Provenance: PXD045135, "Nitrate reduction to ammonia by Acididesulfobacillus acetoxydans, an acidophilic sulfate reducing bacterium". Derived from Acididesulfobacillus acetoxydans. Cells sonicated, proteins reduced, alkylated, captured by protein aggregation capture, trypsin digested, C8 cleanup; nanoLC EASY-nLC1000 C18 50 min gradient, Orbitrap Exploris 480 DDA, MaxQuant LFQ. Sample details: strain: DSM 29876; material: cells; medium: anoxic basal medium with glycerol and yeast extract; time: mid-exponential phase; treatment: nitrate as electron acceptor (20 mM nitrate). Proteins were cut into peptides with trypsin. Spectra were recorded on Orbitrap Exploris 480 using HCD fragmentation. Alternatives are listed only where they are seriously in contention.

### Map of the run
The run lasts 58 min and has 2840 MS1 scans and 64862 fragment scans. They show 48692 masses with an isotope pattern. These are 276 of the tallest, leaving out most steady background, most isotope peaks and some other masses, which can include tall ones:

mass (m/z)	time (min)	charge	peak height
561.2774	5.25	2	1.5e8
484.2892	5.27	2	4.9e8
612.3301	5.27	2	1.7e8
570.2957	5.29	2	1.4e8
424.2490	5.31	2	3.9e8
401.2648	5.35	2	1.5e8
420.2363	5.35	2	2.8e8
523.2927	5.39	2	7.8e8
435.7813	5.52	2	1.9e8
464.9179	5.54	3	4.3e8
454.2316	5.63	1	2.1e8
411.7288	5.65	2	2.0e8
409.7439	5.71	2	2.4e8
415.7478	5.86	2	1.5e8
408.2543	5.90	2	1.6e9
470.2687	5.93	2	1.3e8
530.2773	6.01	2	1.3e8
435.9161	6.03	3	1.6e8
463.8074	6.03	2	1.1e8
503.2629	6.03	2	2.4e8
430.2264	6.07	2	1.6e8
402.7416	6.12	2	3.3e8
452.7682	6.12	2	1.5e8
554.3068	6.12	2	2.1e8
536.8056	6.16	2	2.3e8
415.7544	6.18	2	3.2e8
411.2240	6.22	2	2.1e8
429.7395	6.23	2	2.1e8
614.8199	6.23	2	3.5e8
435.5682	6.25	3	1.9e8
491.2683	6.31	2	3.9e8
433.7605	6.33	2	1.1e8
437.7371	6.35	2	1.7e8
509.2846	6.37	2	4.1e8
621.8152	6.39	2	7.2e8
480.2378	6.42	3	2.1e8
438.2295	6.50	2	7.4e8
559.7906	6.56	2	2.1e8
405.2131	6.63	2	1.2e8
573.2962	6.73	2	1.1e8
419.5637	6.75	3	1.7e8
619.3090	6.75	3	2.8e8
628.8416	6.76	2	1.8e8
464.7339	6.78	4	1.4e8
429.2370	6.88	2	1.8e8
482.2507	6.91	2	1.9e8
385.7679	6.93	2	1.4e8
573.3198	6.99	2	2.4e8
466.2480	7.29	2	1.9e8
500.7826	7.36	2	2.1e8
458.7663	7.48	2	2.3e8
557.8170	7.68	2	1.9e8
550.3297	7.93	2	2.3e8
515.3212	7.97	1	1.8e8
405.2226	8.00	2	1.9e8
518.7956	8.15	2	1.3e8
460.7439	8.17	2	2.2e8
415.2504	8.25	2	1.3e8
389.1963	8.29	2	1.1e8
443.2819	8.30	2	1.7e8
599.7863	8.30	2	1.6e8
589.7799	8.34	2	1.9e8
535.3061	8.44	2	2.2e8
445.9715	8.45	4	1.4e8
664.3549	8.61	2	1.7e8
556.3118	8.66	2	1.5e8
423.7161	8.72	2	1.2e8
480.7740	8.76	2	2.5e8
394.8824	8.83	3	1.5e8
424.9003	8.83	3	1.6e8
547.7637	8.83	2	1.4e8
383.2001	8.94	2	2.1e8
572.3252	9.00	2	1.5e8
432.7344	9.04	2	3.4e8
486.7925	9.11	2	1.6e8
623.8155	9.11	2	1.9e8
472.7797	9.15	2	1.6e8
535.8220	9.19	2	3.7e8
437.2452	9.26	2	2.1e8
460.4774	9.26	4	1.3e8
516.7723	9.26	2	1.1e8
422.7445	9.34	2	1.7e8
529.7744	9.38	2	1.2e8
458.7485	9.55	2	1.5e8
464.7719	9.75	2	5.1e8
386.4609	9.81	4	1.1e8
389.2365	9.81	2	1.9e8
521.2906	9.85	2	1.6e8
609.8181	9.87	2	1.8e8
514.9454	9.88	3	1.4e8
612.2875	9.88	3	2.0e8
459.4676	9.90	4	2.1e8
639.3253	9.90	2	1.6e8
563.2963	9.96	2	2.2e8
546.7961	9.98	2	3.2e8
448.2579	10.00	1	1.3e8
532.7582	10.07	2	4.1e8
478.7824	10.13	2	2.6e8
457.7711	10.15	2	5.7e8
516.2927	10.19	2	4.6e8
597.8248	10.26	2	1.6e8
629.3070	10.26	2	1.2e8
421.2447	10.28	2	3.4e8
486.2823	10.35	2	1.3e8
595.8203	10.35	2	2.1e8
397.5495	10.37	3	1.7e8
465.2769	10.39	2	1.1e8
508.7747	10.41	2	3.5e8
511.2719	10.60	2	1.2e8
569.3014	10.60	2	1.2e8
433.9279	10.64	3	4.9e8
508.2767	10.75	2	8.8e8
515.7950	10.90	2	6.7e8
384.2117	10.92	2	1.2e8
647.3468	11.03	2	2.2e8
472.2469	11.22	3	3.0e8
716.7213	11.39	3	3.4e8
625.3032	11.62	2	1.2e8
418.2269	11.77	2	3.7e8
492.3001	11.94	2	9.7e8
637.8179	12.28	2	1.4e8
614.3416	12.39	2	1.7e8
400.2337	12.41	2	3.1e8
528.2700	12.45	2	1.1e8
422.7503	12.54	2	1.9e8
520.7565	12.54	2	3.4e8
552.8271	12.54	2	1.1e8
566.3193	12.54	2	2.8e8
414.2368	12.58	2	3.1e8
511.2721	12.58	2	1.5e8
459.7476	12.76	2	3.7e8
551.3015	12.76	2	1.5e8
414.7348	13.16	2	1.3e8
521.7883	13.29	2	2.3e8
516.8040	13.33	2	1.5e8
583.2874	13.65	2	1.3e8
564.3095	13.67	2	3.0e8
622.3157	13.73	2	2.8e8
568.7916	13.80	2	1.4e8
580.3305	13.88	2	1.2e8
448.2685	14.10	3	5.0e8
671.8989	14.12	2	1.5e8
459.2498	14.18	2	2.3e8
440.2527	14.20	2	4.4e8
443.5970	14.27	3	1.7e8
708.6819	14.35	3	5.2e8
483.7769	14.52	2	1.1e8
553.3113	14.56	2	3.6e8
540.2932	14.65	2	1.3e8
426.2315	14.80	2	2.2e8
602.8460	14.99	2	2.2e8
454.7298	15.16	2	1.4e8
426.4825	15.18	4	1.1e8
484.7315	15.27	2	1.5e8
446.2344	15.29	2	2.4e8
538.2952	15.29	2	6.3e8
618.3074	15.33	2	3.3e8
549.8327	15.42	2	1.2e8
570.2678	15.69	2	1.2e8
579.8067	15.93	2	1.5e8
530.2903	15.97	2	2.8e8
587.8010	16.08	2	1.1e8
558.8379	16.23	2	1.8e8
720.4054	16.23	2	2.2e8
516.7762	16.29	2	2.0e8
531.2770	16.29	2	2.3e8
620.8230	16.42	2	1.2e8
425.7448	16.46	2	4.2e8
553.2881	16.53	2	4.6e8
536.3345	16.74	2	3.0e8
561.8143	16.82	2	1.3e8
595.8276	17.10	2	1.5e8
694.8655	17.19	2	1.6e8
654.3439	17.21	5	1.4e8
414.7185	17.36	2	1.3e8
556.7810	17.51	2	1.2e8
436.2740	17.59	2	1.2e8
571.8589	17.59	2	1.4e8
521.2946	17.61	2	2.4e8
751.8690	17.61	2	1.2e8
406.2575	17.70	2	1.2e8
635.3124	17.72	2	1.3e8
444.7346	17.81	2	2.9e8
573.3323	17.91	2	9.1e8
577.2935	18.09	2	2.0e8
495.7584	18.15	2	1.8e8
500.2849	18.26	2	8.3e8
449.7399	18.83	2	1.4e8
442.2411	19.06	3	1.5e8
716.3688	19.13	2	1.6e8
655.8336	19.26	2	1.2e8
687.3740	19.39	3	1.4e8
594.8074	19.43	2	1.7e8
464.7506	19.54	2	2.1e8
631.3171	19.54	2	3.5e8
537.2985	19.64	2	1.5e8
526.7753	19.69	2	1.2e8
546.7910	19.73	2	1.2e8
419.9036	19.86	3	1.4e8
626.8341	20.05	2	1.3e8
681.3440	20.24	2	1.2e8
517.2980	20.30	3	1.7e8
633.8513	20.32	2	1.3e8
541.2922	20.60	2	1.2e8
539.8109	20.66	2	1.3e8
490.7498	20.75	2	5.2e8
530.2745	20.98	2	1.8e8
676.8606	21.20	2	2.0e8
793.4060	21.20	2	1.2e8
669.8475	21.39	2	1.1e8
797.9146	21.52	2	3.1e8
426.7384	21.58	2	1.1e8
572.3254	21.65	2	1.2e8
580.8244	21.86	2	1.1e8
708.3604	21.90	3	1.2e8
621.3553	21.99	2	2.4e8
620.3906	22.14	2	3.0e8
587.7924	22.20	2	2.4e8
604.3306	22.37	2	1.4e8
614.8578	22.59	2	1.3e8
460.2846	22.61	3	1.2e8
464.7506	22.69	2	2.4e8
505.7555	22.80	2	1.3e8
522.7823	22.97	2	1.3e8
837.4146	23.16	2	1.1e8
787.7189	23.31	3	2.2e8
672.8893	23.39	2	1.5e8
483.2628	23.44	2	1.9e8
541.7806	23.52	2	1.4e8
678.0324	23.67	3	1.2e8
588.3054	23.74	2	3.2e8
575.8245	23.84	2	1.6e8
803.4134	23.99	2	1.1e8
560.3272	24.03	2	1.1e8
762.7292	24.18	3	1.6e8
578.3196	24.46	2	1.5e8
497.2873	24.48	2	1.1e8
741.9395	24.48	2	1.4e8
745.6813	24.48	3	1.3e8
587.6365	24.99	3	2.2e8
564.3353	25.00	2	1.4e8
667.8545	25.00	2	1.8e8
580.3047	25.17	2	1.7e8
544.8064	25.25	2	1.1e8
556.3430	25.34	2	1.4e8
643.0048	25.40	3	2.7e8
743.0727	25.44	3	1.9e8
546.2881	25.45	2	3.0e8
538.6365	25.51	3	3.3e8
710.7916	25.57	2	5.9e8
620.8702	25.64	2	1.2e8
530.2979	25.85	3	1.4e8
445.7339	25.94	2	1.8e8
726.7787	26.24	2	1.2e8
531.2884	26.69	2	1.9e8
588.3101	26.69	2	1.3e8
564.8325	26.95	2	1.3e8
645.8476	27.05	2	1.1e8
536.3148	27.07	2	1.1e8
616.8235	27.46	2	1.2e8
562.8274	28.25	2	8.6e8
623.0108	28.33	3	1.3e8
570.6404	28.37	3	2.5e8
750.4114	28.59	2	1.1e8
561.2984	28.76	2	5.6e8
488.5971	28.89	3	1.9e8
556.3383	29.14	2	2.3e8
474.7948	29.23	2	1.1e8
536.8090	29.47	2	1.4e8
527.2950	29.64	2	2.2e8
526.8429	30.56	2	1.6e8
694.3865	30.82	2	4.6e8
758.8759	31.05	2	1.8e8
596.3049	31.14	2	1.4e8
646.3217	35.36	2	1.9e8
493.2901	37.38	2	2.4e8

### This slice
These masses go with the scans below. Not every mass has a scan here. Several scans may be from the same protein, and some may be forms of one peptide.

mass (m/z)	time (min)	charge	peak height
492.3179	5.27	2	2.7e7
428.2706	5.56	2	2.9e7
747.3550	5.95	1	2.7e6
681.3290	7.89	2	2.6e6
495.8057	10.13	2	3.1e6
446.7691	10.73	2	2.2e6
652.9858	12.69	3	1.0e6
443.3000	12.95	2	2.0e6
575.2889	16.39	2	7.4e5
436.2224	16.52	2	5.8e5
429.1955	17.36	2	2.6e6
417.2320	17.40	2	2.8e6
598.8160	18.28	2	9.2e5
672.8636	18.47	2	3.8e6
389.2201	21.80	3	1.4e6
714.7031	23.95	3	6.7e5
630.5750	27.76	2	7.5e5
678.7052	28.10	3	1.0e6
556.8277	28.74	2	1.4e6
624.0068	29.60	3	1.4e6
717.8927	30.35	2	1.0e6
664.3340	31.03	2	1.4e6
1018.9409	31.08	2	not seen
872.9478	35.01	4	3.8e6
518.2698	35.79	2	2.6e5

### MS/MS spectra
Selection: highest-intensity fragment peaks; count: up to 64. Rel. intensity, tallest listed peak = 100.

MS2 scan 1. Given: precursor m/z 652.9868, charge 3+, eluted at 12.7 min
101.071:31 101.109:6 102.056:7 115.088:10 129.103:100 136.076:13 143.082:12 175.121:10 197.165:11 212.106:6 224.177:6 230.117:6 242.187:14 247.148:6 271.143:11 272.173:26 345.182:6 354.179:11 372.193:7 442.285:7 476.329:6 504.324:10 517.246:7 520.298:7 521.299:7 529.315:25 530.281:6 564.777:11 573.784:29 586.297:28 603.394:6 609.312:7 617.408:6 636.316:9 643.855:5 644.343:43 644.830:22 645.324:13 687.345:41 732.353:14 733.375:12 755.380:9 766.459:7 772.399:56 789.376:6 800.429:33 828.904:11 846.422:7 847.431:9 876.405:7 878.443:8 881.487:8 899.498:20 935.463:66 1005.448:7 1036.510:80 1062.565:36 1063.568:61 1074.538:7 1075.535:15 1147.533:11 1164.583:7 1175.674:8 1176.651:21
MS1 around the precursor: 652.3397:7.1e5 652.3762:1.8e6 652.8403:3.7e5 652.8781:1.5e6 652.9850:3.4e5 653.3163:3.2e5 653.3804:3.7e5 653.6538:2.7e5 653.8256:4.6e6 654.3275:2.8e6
Matches:
- RVSMEEGSEADYAGSIKK	probable
Protein: AAA-ATPase-like protein (DEACI_1852, A0A8S0W7W1)
Peaks accounted for: 129.10 (y1-H2O); 1063.57 (y10-H2O); 732.35 (b6); 136.08 (imm. Y); 881.49 (y8); 876.41 (b8); 766.46 (y7); 102.06 (imm. E); 1005.45 (b9); 789.38 (b7); 101.11 (imm. K); 603.39 (y6)
Likely co-fragmented peptide: AAQTYQDSGLPR [z=2] - 175.12 (y1); 271.14 (b3); 372.19 (b4); 442.29 (y4); 529.32 (y5); 644.34 (y6); 1164.58 (y10)

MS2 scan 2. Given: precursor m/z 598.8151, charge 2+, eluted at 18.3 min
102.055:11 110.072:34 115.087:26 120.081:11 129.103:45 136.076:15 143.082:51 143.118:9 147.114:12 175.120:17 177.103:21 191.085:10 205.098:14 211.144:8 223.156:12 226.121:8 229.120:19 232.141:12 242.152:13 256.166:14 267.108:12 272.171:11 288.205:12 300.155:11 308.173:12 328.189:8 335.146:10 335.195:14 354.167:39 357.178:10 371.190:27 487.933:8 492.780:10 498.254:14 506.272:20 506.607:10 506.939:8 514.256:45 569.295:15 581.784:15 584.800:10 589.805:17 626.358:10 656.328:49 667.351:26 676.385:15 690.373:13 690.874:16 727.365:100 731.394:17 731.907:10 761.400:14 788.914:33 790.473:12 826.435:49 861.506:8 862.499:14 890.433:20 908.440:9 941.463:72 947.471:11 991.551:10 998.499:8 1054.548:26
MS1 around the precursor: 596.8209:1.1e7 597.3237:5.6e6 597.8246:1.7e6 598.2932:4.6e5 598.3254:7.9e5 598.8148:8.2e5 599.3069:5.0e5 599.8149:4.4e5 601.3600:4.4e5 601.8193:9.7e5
Matches:
- AALDVASAYSTK	confident
Protein: Acyl-CoA dehydrogenase (DEACI_0560, A0A8S0W842)
Peaks accounted for: 727.37 (y7); 941.46 (y9); 143.08 (b2); 656.33 (y6); 826.44 (y8); 129.10 (y1-H2O); 371.19 (b4); 1054.55 (y10); 115.09 (a2); 229.12 (int LD); 589.81 (precursor-H2O^2); 136.08 (imm. Y); 569.30 (y5); 335.20 (y3); 498.25 (y4); 256.17 (b3); 147.11 (y1); 300.16 (int ALD); 328.19 (int LDV)

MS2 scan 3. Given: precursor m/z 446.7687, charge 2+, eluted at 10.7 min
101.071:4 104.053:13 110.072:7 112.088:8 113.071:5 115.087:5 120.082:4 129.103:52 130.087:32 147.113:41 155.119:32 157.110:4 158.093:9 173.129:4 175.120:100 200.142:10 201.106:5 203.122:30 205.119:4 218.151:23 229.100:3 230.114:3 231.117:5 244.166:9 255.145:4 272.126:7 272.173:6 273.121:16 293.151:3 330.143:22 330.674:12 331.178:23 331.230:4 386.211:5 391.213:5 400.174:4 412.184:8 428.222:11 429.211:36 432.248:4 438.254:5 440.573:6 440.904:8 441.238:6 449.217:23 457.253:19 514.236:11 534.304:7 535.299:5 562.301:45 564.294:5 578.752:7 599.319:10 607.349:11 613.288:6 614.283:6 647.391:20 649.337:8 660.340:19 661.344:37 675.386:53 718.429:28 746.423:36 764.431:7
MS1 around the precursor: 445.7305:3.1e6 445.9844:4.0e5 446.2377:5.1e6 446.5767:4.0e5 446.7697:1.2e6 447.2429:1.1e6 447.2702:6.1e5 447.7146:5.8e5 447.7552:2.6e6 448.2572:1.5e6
Matches:
- RYEILAK	probable
Protein: 3-sulfolactaldehyde dehydrogenase (DEACI_1737, A0A8S0W4R4)
Peaks accounted for: 675.39 (b5); 129.10 (y1-H2O); 562.30 (b4); 147.11 (y1); 746.42 (b6); 130.09 (y1-NH3); 718.43 (a6); 449.22 (b3); 218.15 (y2); 647.39 (a5); 200.14 (y2-H2O); 112.09 (imm. R-NH3); 534.30 (a4); 438.25 (precursor-NH3^2)

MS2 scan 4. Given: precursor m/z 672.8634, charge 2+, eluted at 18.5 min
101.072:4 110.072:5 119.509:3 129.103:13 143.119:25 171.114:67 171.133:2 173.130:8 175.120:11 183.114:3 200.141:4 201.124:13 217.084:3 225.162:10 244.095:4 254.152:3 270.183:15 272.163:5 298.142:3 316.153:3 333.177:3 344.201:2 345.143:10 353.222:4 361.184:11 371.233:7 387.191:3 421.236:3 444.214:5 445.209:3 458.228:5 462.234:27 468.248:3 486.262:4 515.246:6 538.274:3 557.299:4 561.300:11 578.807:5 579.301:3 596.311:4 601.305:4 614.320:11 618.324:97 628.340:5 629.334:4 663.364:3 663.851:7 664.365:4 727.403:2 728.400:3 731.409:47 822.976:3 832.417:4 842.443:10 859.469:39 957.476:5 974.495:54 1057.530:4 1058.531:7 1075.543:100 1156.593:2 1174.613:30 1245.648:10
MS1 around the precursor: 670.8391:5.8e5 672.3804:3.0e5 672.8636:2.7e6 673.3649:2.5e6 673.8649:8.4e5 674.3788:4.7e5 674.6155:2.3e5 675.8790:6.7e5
Matches:
- VAVTDQLGVTGER	confident
Protein: Exopolysaccharide biosynthesis protein (DEACI_2536, A0A8S0XC12)
Peaks accounted for: 1075.54 (y10); 618.32 (y6); 171.11 (b2); 974.50 (y9); 731.41 (y7); 859.47 (y8); 1174.61 (y11); 462.23 (y4); 143.12 (a2); 270.18 (b3); 201.12 (int VT); 561.30 (y5); 175.12 (y1); 614.32 (b6); 361.18 (y3); 842.44 (y8-NH3); 1245.65 (y12); 345.14 (int TDQ); 173.13 (int VT-CO); 371.23 (b4); 444.21 (int VTDQ); 272.16 (int AVT); 957.48 (y9-NH3); 458.23 (int TDQL); 578.81 (y11-H2O^2); 596.31 (b6-H2O); 1057.53 (y10-H2O); 244.10 (int DQ); 101.07 (imm. Q); 486.26 (b5); 353.22 (b4-H2O); 579.30 (y11-NH3^2); 298.14 (int VTD-H2O); 316.15 (int VTD); 387.19 (int AVTD); 183.11 (int VT-H2O); 538.27 (y10^2); 445.21 (y4-NH3); 421.24 (y8-H2O^2); 217.08 (int TD); 254.15 (int AVT-H2O); 468.25 (b5-H2O); 1156.59 (y11-H2O); 727.40 (b7)

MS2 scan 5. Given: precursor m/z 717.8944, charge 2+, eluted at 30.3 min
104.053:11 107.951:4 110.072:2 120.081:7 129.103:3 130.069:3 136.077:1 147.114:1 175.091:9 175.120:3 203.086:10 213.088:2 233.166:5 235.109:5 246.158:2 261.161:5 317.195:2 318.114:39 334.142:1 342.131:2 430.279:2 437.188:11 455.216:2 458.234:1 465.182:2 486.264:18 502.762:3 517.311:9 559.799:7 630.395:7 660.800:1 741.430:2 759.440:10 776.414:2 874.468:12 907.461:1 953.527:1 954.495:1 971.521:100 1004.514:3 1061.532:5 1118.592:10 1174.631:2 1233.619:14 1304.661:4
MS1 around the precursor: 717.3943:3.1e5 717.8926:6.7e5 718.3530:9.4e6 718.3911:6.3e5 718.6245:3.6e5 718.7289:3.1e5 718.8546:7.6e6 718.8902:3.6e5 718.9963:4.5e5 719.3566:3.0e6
Matches:
- LFIGPMSASELAAK	probable
Protein: Exopolysaccharide biosynthesis protein (DEACI_2536, A0A8S0XC12)
Peaks accounted for: 104.05 (imm. M); 120.08 (imm. F); 1061.53 (y11); 261.16 (b2); 233.17 (a2); 1304.66 (y13-NH3); 129.10 (y1-H2O); 502.76 (y10^2); 1004.51 (y10); 1174.63 (y12); 776.41 (y8); 907.46 (y9); 147.11 (y1)
Likely co-fragmented peptide: MADFPDEISLAAR [z=2] - 175.12 (y1); 203.09 (b2); 246.16 (y2); 317.20 (y3); 318.11 (b3); 430.28 (y4); 465.18 (b4); 517.31 (y5); 630.40 (y6); 759.44 (y7); 874.47 (y8); 971.52 (y9); 1118.59 (y10); 1233.62 (y11)

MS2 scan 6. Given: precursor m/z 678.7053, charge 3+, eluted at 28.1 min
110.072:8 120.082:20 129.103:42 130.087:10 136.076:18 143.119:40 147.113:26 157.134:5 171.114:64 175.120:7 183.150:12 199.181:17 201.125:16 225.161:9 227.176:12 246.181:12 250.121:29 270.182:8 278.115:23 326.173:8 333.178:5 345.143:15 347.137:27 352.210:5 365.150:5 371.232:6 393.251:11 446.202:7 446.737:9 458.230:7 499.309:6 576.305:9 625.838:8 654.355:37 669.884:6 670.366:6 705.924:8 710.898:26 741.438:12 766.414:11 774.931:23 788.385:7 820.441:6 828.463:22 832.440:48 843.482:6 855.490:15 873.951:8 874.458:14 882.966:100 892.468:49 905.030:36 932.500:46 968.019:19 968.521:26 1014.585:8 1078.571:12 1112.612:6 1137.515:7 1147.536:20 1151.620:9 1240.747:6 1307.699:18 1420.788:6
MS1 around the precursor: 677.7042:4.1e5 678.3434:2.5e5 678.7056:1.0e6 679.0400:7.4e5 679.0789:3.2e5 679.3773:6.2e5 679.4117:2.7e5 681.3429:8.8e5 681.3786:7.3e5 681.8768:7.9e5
Against scan 4, this peptide measures about 689.38 Da heavier. The peaks in common include scan 4's b2, b3 and b4. Moved by the same mass, divided by the ion's charge: that scan's y4 to 1151.62 (y10 here), y6 to 1307.70 (y12 here), y7 to 1420.79 (y13 here), y10^2 to 882.97 (y16^2 here).
Matches:
- VAVTDQLGVTGERVTDFVK	confident
Protein: Exopolysaccharide biosynthesis protein (DEACI_2536, A0A8S0XC12)
Peaks accounted for: 882.97 (y16^2); 171.11 (b2); 832.44 (y15^2); 932.50 (y17^2); 129.10 (y1-H2O); 143.12 (a2); 654.36 (y12^2); 968.52 (y18^2 13C); 147.11 (y1); 710.90 (y13^2); 774.93 (y14^2); 120.08 (imm. F); 968.02 (y18^2); 1307.70 (y12); 201.13 (int VT); 345.14 (int TDQ); 874.46 (y16-NH3^2); 246.18 (y2); 393.25 (y3); 766.41 (b8-H2O); 130.09 (y1-NH3); 576.31 (y10^2); 1151.62 (y10); 625.84 (y11^2); 270.18 (b3); 873.95 (y16-H2O^2); 458.23 (int TDQL); 371.23 (b4); 1420.79 (y13)

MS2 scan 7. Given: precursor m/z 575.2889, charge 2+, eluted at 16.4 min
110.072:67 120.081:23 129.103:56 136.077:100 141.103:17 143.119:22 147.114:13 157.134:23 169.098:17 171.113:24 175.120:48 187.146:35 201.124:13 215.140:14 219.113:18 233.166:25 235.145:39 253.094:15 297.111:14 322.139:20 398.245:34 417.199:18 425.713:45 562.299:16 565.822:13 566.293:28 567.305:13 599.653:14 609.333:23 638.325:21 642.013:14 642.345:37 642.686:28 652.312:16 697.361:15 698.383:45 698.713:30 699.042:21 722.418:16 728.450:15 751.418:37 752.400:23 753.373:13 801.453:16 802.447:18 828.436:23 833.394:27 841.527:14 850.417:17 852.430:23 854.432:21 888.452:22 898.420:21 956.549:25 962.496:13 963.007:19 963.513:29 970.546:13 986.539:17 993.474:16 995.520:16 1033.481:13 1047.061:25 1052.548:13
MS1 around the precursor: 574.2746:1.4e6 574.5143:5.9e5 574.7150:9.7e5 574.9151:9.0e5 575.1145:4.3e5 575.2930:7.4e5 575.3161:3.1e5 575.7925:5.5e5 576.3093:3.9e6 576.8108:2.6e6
Matches: unidentified

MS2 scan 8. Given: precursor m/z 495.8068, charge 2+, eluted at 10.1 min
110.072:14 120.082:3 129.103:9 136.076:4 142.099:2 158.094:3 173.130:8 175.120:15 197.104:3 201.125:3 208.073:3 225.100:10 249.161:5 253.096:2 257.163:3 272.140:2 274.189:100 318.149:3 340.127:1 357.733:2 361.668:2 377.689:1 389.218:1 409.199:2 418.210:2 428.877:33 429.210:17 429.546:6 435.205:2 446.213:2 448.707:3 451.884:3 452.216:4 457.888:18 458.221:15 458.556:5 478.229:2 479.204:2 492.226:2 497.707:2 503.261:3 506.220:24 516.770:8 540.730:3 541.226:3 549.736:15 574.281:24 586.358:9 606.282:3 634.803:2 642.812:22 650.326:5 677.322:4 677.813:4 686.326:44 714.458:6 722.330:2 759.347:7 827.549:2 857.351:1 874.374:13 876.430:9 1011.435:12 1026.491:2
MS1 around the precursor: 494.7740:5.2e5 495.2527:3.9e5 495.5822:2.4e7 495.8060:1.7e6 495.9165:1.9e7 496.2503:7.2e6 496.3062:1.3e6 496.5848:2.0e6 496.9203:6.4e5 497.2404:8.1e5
Matches:
- YLKPTLAGK	probable
Protein: Acyl-CoA dehydrogenase (DEACI_0560, A0A8S0W842)
Peaks accounted for: 586.36 (y6); 129.10 (y1-H2O); 714.46 (y7); 249.16 (a2); 136.08 (imm. Y); 357.73 (y7^2); 827.55 (y8)

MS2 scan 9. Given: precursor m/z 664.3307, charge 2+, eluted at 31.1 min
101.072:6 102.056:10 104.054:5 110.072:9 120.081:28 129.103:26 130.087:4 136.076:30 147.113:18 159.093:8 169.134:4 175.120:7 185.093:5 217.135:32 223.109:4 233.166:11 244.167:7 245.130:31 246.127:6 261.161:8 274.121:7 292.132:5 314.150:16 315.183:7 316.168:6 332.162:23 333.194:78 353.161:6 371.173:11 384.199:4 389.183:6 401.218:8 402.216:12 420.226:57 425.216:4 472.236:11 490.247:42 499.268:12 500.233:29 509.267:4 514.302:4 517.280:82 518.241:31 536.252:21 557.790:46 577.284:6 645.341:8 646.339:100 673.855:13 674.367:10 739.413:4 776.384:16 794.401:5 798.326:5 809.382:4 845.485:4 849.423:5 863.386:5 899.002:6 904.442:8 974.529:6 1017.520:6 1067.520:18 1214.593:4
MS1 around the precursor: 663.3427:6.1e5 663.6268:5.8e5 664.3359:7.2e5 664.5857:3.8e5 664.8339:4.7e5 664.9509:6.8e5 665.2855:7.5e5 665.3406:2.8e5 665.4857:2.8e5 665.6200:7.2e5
Matches:
- IFYQMMIPER	probable
Protein: Acyl-CoA dehydrogenase (DEACI_0560, A0A8S0W842)
Peaks accounted for: 136.08 (imm. Y); 120.08 (imm. F); 776.38 (y6); 233.17 (a2); 102.06 (imm. E); 401.22 (y3); 261.16 (b2); 904.44 (y7); 645.34 (y5); 175.12 (y1); 101.07 (imm. Q); 104.05 (imm. M); 514.30 (y4)

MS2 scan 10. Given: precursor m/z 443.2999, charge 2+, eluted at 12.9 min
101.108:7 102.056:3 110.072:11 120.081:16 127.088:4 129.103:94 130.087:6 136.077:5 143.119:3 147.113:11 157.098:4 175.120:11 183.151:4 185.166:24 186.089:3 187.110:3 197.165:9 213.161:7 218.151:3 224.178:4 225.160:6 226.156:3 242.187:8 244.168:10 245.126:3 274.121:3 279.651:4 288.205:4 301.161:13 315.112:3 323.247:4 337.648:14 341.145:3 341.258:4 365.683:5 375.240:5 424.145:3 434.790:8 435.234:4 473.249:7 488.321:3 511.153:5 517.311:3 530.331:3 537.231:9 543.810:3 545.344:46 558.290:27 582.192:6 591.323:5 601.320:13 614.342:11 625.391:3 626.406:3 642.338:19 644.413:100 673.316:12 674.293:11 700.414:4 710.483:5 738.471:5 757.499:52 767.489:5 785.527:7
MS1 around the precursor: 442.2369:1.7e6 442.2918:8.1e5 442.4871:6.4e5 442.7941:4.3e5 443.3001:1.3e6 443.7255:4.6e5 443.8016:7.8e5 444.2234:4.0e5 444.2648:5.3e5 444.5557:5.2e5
Matches:
- KLVGIISR	confident
Protein: CBS domain protein (DEACI_0293, A0A8S0XUR8)
Peaks accounted for: 644.41 (y6); 757.50 (y7); 545.34 (y5); 175.12 (y1); 242.19 (b2); 434.79 (precursor-NH3^2); 101.11 (a1); 225.16 (b2-NH3); 375.24 (y3); 224.18 (b2-H2O); 341.26 (b3); 323.25 (b3-H2O); 488.32 (y4); 245.13 (y2-NH3); 626.41 (y6-H2O)

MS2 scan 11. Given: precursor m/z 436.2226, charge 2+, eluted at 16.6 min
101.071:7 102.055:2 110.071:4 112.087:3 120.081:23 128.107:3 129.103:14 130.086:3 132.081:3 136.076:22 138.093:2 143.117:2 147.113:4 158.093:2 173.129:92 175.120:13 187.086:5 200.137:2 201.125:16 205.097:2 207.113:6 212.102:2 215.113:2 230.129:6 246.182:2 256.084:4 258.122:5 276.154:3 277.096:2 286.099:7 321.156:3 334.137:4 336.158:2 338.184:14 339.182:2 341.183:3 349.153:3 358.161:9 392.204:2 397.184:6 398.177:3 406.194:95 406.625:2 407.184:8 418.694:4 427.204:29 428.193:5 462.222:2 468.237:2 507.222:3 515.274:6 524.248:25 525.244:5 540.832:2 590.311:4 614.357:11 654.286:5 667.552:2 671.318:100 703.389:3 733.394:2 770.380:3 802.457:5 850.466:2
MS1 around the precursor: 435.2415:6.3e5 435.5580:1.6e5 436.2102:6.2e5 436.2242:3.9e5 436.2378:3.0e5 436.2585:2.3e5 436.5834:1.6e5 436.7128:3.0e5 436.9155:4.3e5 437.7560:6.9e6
Matches:
- TVFGEYR	confident
Protein: Methylmalonyl-CoA mutase (DEACI_1922, A0A8S0W337)
Peaks accounted for: 671.32 (y5); 173.13 (a2); 524.25 (y4); 120.08 (imm. F); 136.08 (imm. Y); 201.13 (b2); 338.18 (y2); 175.12 (y1); 654.29 (y5-NH3); 507.22 (y4-NH3); 112.09 (imm. R-NH3); 321.16 (y2-NH3); 770.38 (y6); 205.10 (int FG); 102.06 (imm. E); 158.09 (y1-NH3); 336.16 (y5^2)

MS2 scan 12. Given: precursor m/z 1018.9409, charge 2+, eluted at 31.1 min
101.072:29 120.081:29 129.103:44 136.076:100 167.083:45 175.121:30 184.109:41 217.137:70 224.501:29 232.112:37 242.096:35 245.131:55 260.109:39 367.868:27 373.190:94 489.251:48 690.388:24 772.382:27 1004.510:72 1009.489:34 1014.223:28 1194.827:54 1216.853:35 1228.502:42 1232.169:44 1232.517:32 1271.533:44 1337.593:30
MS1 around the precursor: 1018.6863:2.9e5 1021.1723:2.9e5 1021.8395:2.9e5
Matches: no confident match

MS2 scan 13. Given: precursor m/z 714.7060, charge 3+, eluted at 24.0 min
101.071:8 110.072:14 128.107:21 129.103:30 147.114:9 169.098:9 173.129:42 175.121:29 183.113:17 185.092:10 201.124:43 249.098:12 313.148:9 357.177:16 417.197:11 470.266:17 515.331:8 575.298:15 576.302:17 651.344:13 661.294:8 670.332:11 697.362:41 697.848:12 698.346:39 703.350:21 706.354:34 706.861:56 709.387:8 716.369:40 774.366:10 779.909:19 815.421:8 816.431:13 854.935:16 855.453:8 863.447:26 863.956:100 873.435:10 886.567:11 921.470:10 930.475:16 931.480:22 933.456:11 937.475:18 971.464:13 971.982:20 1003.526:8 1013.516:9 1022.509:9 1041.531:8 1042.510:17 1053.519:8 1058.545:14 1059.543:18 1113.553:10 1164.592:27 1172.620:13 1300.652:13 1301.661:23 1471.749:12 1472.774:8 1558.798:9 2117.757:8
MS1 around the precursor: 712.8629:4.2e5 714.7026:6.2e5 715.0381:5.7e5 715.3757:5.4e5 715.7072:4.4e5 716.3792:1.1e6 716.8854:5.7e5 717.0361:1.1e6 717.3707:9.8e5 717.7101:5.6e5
Matches:
- VTTDPASGIEIQNIQGHSFK	confident
Protein: Exopolysaccharide biosynthesis protein (DEACI_2536, A0A8S0XC12)
Peaks accounted for: 201.12 (b2); 173.13 (a2); 129.10 (y1-H2O); 863.45 (y16^2); 703.35 (y6); 1059.54 (y9 13C); 183.11 (b2-H2O); 854.94 (y16-NH3^2); 930.48 (y8); 575.30 (y5); 1058.55 (y9); 110.07 (imm. H); 971.46 (b10); 816.43 (y7); 1300.65 (y11); 417.20 (b4); 147.11 (y1); 313.15 (int PASG); 1013.52 (y19-NH3^2); 101.07 (imm. Q); 1041.53 (y9-NH3)

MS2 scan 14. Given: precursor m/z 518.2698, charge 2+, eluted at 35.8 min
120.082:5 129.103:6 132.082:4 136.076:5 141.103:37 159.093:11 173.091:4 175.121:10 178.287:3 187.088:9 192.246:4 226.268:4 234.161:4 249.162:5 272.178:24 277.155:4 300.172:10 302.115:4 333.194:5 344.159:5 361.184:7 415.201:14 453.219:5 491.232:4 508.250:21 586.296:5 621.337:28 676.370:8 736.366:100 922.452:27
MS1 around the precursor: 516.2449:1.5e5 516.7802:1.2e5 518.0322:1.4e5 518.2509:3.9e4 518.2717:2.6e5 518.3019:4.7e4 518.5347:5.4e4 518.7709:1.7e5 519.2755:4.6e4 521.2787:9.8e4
Matches:
- LWDIFGER	confident
Protein: Exopolysaccharide biosynthesis protein (DEACI_2536, A0A8S0XC12)
Peaks accounted for: 736.37 (y6); 621.34 (y5); 922.45 (y7); 272.18 (a2); 508.25 (y4); 415.20 (b3); 159.09 (imm. W); 300.17 (b2); 175.12 (y1); 361.18 (y3); 344.16 (y3-NH3); 453.22 (y7-NH3^2); 120.08 (imm. F); 302.12 (int WD); 491.23 (y4-NH3)

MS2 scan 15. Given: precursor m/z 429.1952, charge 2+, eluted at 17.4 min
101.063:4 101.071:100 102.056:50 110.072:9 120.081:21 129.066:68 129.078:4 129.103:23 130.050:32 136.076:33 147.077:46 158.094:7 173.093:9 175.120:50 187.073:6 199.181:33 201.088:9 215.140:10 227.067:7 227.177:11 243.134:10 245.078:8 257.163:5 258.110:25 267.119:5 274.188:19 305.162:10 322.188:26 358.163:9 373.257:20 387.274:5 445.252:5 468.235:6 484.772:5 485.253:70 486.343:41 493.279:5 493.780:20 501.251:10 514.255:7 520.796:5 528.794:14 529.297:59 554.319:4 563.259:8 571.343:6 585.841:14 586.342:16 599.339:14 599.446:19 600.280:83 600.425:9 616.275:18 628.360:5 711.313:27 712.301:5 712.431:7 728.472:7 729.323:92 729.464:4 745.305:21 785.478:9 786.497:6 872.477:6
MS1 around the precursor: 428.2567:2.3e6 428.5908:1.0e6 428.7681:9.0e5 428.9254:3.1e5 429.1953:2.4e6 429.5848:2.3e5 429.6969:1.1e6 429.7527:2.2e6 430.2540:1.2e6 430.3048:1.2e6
Matches:
- GAEDYFR	confident
Protein: Methylmalonyl-CoA mutase (DEACI_1922, A0A8S0W337)
Peaks accounted for: 101.07 (a2); 729.32 (y5); 600.28 (y4); 485.25 (y3); 129.07 (b2); 102.06 (imm. E); 175.12 (y1); 136.08 (imm. Y); 711.31 (y5-H2O); 322.19 (y2); 258.11 (b3); 120.08 (imm. F); 305.16 (y2-NH3); 173.09 (int AE-CO); 201.09 (int AE); 245.08 (int ED); 158.09 (y1-NH3); 227.07 (int ED-H2O); 712.30 (y5-NH3)

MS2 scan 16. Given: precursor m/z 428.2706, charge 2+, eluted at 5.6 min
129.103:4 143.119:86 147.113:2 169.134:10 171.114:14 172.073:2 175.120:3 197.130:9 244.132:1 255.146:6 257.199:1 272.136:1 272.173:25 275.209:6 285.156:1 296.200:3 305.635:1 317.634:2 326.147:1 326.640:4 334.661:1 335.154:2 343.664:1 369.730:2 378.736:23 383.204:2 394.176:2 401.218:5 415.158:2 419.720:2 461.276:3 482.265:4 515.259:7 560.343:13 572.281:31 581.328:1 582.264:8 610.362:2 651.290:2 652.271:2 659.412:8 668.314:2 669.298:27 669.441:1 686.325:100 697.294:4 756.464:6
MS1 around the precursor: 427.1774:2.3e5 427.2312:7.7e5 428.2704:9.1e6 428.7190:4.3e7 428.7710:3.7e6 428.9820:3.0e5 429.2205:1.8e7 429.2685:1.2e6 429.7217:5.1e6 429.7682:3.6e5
Matches:
- VPVVADKK	confident
Protein: CBS domain protein (DEACI_0293, A0A8S0XUR8)
Peaks accounted for: 378.74 (y7^2); 560.34 (y5); 169.13 (a2); 197.13 (b2); 659.41 (y6); 756.46 (y7); 275.21 (y2); 129.10 (y1-H2O); 296.20 (b3); 461.28 (y4); 369.73 (y7-H2O^2); 147.11 (y1); 581.33 (b6); 257.20 (y2-H2O)
Likely co-fragmented peptide: GINGNEPR [z=2] - 171.11 (b2); 175.12 (y1); 272.17 (y2); 285.16 (b3); 401.22 (y3); 515.26 (y4); 572.28 (y5); 686.33 (y6)

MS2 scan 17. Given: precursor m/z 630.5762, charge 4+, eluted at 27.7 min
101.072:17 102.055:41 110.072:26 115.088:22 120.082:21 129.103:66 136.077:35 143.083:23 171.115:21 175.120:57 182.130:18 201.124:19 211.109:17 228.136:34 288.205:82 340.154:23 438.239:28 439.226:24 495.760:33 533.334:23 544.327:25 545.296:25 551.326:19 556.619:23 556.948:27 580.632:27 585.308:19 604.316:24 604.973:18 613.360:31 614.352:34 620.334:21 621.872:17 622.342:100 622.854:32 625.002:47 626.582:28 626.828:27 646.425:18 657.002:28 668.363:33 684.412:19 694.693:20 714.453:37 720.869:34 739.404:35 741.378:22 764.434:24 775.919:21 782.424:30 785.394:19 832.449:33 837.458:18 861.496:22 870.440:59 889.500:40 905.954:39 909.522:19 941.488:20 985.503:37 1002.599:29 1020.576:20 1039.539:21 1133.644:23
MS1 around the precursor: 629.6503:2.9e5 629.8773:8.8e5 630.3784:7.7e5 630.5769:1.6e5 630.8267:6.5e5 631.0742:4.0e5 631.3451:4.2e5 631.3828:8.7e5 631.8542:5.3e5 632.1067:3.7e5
Matches: unknown

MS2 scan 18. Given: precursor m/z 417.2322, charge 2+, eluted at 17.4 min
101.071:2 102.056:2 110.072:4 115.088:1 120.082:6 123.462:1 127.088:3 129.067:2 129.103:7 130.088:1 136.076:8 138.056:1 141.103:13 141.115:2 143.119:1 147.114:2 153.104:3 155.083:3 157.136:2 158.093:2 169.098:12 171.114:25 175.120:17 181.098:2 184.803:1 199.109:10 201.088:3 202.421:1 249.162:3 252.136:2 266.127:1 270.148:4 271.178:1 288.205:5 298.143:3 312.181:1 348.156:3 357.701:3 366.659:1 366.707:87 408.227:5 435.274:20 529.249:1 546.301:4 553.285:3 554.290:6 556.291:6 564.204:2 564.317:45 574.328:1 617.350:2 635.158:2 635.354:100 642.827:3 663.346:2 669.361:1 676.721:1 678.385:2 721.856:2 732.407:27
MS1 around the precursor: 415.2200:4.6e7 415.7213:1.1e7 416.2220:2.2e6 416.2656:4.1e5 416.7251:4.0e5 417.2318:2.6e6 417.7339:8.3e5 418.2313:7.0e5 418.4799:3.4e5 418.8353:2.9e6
Matches:
- TPAEFLR	confident
Protein: Endonuclease III (nth, A0A8S0W2W1)
Peaks accounted for: 635.35 (y5); 366.71 (y6^2); 564.32 (y4); 732.41 (y6); 171.11 (a2); 435.27 (y3); 175.12 (y1); 141.10 (int PA-CO); 169.10 (int PA); 199.11 (b2); 120.08 (imm. F); 288.21 (y2); 408.23 (precursor-H2O^2); 270.15 (b3); 546.30 (y4-H2O); 298.14 (int PAE); 357.70 (y6-H2O^2); 201.09 (int AE); 348.16 (int AEF); 181.10 (b2-H2O); 158.09 (y1-NH3); 102.06 (imm. E); 252.14 (b3-H2O); 271.18 (y2-NH3)

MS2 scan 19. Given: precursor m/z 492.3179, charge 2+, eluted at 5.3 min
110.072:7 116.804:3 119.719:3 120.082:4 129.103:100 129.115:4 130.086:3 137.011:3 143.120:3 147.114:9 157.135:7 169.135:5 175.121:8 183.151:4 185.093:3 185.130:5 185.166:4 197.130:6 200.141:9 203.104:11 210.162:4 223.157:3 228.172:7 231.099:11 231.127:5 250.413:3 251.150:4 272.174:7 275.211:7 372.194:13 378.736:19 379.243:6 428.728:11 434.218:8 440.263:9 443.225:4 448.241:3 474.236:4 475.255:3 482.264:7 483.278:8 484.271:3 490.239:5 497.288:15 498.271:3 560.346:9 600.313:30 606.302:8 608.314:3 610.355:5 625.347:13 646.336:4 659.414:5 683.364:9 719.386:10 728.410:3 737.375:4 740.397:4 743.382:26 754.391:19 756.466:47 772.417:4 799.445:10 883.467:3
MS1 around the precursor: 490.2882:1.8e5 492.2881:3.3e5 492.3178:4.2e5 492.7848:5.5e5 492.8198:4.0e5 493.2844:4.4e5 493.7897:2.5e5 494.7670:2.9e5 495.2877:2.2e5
Relative to scan 16, the neutral mass is about 128.09 Da heavier. The peaks in common include that scan's y1, y2, y5, y6, y7 and y7^2.
Matches:
- KVPVVADKK	confident
Protein: CBS domain protein (DEACI_0293, A0A8S0XUR8)
Peaks accounted for: 129.10 (y1-H2O); 756.47 (y7); 378.74 (y7^2); 560.35 (y5); 147.11 (y1); 228.17 (b2); 275.21 (y2); 659.41 (y6); 210.16 (b2-H2O); 130.09 (y1-NH3)

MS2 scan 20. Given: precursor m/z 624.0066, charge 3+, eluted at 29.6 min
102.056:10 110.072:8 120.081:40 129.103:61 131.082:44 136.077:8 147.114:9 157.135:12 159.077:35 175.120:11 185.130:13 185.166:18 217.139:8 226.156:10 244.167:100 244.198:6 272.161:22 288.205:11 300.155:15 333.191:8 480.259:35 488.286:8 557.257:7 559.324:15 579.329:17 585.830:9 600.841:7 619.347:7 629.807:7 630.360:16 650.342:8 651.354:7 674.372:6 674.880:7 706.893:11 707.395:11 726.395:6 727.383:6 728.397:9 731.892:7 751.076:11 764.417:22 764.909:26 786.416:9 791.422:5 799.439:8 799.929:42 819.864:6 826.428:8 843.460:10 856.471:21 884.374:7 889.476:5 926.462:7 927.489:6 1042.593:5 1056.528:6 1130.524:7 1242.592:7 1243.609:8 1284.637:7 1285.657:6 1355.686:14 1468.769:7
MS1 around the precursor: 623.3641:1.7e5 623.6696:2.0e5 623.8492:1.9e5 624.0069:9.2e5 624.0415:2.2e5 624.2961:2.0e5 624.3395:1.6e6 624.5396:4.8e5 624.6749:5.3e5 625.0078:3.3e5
Matches:
- SALADLEGAAKGSDNLIPK	confident
Protein: Methylmalonyl-CoA mutase (DEACI_1922, A0A8S0W337)
Peaks accounted for: 244.17 (y2); 129.10 (y1-H2O); 131.08 (a2); 799.93 (y16^2); 159.08 (b2); 272.16 (b3); 764.42 (y15^2); 856.47 (y17^2); 300.16 (int LAD); 707.40 (y14^2 13C); 706.89 (y14^2); 843.46 (y8); 102.06 (imm. E); 226.16 (y2-H2O); 585.83 (y12^2); 147.11 (y1); 826.43 (y8-NH3); 1042.59 (y10); 791.42 (y16-NH3^2)

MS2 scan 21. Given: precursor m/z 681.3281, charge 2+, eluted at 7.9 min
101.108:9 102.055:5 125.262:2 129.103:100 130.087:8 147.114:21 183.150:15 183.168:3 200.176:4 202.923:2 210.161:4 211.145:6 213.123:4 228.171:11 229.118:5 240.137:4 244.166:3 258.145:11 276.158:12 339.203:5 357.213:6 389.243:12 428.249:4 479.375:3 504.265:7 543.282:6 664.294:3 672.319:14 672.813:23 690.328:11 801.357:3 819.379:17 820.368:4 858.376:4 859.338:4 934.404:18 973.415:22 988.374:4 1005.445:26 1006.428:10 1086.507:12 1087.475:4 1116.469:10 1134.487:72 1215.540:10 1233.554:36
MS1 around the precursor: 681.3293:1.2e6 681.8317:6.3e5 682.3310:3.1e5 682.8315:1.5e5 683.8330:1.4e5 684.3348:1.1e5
Matches:
- KVEADEGEDLEK	confident
Protein: AAA-ATPase-like protein (DEACI_1852, A0A8S0W7W1)
Peaks accounted for: 129.10 (y1-H2O); 1134.49 (y10); 1233.55 (y11); 1005.45 (y9); 672.81 (precursor-NH3^2); 973.42 (b9); 147.11 (y1); 934.40 (y8); 819.38 (y7); 672.32 (b6); 389.24 (y3); 1086.51 (b10); 276.16 (y2); 258.15 (y2-H2O); 228.17 (b2); 690.33 (y6); 1215.54 (b11); 1116.47 (y10-H2O); 101.11 (a1); 130.09 (y1-NH3); 504.27 (y4); 543.28 (b5); 357.21 (b3); 211.15 (b2-NH3); 339.20 (b3-H2O); 102.06 (imm. E); 229.12 (int VE); 210.16 (b2-H2O); 858.38 (b8); 200.18 (a2); 428.25 (b4); 801.36 (y7-H2O)

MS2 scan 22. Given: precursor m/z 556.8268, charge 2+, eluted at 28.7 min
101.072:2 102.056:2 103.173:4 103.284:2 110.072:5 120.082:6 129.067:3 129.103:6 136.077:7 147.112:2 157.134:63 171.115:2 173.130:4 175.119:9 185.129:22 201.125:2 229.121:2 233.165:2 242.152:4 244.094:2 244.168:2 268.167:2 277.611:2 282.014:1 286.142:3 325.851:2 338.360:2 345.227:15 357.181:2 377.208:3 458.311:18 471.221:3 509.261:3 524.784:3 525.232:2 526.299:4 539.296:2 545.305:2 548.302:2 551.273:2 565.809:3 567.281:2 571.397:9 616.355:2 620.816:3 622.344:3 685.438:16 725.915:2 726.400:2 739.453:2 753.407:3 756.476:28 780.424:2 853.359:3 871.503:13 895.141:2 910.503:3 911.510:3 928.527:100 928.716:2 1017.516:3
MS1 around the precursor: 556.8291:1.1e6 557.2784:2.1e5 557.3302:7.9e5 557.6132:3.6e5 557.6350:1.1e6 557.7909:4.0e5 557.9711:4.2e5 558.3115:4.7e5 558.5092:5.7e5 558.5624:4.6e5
Matches:
- ALGDANLLGLR	confident
Protein: Acyl-CoA dehydrogenase (DEACI_0560, A0A8S0W842)
Peaks accounted for: 928.53 (y9); 157.13 (a2); 756.48 (y7); 185.13 (b2); 458.31 (y4); 685.44 (y6); 345.23 (y3); 871.50 (y8); 571.40 (y5); 175.12 (y1); 242.15 (b3); 286.14 (int LGD); 357.18 (b4); 525.23 (b6-NH3); 739.45 (y7-NH3); 244.09 (int GDA); 171.12 (int LG)

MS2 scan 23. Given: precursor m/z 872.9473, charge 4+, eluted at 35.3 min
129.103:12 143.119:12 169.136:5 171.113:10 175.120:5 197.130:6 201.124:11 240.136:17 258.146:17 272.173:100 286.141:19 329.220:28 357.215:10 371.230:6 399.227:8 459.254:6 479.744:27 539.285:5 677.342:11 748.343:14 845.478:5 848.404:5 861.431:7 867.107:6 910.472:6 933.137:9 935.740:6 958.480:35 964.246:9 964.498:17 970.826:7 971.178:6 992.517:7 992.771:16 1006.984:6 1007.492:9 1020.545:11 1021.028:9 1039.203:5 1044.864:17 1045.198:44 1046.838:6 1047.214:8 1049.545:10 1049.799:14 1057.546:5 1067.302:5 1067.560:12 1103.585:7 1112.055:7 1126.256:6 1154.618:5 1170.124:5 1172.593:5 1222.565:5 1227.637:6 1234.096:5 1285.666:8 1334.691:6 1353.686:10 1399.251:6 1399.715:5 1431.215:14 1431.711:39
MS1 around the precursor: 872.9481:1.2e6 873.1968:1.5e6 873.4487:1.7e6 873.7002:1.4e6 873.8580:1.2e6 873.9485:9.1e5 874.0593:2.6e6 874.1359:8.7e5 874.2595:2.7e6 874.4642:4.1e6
Matches:
- ISGVPVINDKNEPIGFISDGDIMSNIGYRDPR	probable
Protein: CBS domain protein (DEACI_0293, A0A8S0XUR8)
Peaks accounted for: 272.17 (y2); 1045.20 (y28^3 13C); 329.22 (a4); 240.14 (b3-H2O); 258.15 (b3); 1044.86 (y28^3); 201.12 (b2); 357.22 (b4); 1007.49 (y18^2 13C); 1112.06 (y20^2); 1006.98 (y18^2); 175.12 (y1); 848.40 (y15^2); 539.29 (y9^2)
Likely co-fragmented peptide: VADLIDANAEKLAMIETLDNGKPIRETTGIDVPLSSDHFR [z=5] - 171.11 (b2); 286.14 (b3); 399.23 (b4); 748.34 (y6); 861.43 (y7); 958.48 (y8); 1057.55 (y9); 1285.67 (y11)

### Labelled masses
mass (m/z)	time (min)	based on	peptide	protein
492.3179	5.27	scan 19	KVPVVADKK	CBS domain protein (A0A8S0XUR8)
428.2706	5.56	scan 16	VPVVADKK	CBS domain protein (A0A8S0XUR8)
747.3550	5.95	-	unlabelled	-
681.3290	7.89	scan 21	KVEADEGEDLEK	AAA-ATPase-like protein (A0A8S0W7W1)
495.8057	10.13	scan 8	YLKPTLAGK	Acyl-CoA dehydrogenase (A0A8S0W842)
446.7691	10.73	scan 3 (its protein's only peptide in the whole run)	RYEILAK	3-sulfolactaldehyde dehydrogenase (A0A8S0W4R4) (rests on one peptide)
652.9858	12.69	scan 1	RVSMEEGSEADYAGSIKK	AAA-ATPase-like protein (A0A8S0W7W1)
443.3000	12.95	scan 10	KLVGIISR	CBS domain protein (A0A8S0XUR8)
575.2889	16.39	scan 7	unlabelled	-
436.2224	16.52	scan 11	TVFGEYR	Methylmalonyl-CoA mutase (A0A8S0W337)
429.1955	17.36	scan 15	GAEDYFR	Methylmalonyl-CoA mutase (A0A8S0W337)
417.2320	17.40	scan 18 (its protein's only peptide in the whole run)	TPAEFLR	nth (rests on one peptide)
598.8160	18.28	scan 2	AALDVASAYSTK	Acyl-CoA dehydrogenase (A0A8S0W842)
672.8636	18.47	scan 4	VAVTDQLGVTGER	Exopolysaccharide biosynthesis protein (A0A8S0XC12)
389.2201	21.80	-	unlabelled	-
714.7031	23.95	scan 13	VTTDPASGIEIQNIQGHSFK	Exopolysaccharide biosynthesis protein (A0A8S0XC12)
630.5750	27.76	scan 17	unlabelled	-
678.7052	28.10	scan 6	VAVTDQLGVTGERVTDFVK	Exopolysaccharide biosynthesis protein (A0A8S0XC12)
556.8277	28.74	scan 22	ALGDANLLGLR	Acyl-CoA dehydrogenase (A0A8S0W842)
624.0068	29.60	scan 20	SALADLEGAAKGSDNLIPK	Methylmalonyl-CoA mutase (A0A8S0W337)
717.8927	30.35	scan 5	LFIGPMSASELAAK	Exopolysaccharide biosynthesis protein (A0A8S0XC12)
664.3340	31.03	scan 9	IFYQMMIPER	Acyl-CoA dehydrogenase (A0A8S0W842)
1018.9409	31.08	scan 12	unlabelled	-
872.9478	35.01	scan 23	ISGVPVINDKNEPIGFISDGDIMSNIGYRDPR	CBS domain protein (A0A8S0XUR8)
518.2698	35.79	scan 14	LWDIFGER	Exopolysaccharide biosynthesis protein (A0A8S0XC12)

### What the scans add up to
- Scans 1 and 21: 2 peptides of AAA-ATPase-like protein (DEACI_1852, A0A8S0W7W1). These scans cover residues 149-166 and 511-522 of its 574 residues.
- Scans 2, 8, 9 and 22: 4 peptides of Acyl-CoA dehydrogenase (DEACI_0560, A0A8S0W842). These scans cover residues 47-57, 112-120, 236-245 and 258-269 of its 412 residues.
- Scans 4, 5, 6, 13 and 14: 5 peptides of Exopolysaccharide biosynthesis protein (DEACI_2536, A0A8S0XC12). These scans cover residues 89-108, 122-140, 197-210 and 307-314 of its 325 residues.
- Scans 10, 16, 19 and 23: 4 peptides of CBS domain protein (DEACI_0293, A0A8S0XUR8). These scans cover residues 26-57 and 119-134 of its 148 residues.
- Scans 11, 15 and 20: 3 peptides of Methylmalonyl-CoA mutase (DEACI_1922, A0A8S0W337). These scans cover residues 407-413, 497-515 and 535-541 of its 546 residues.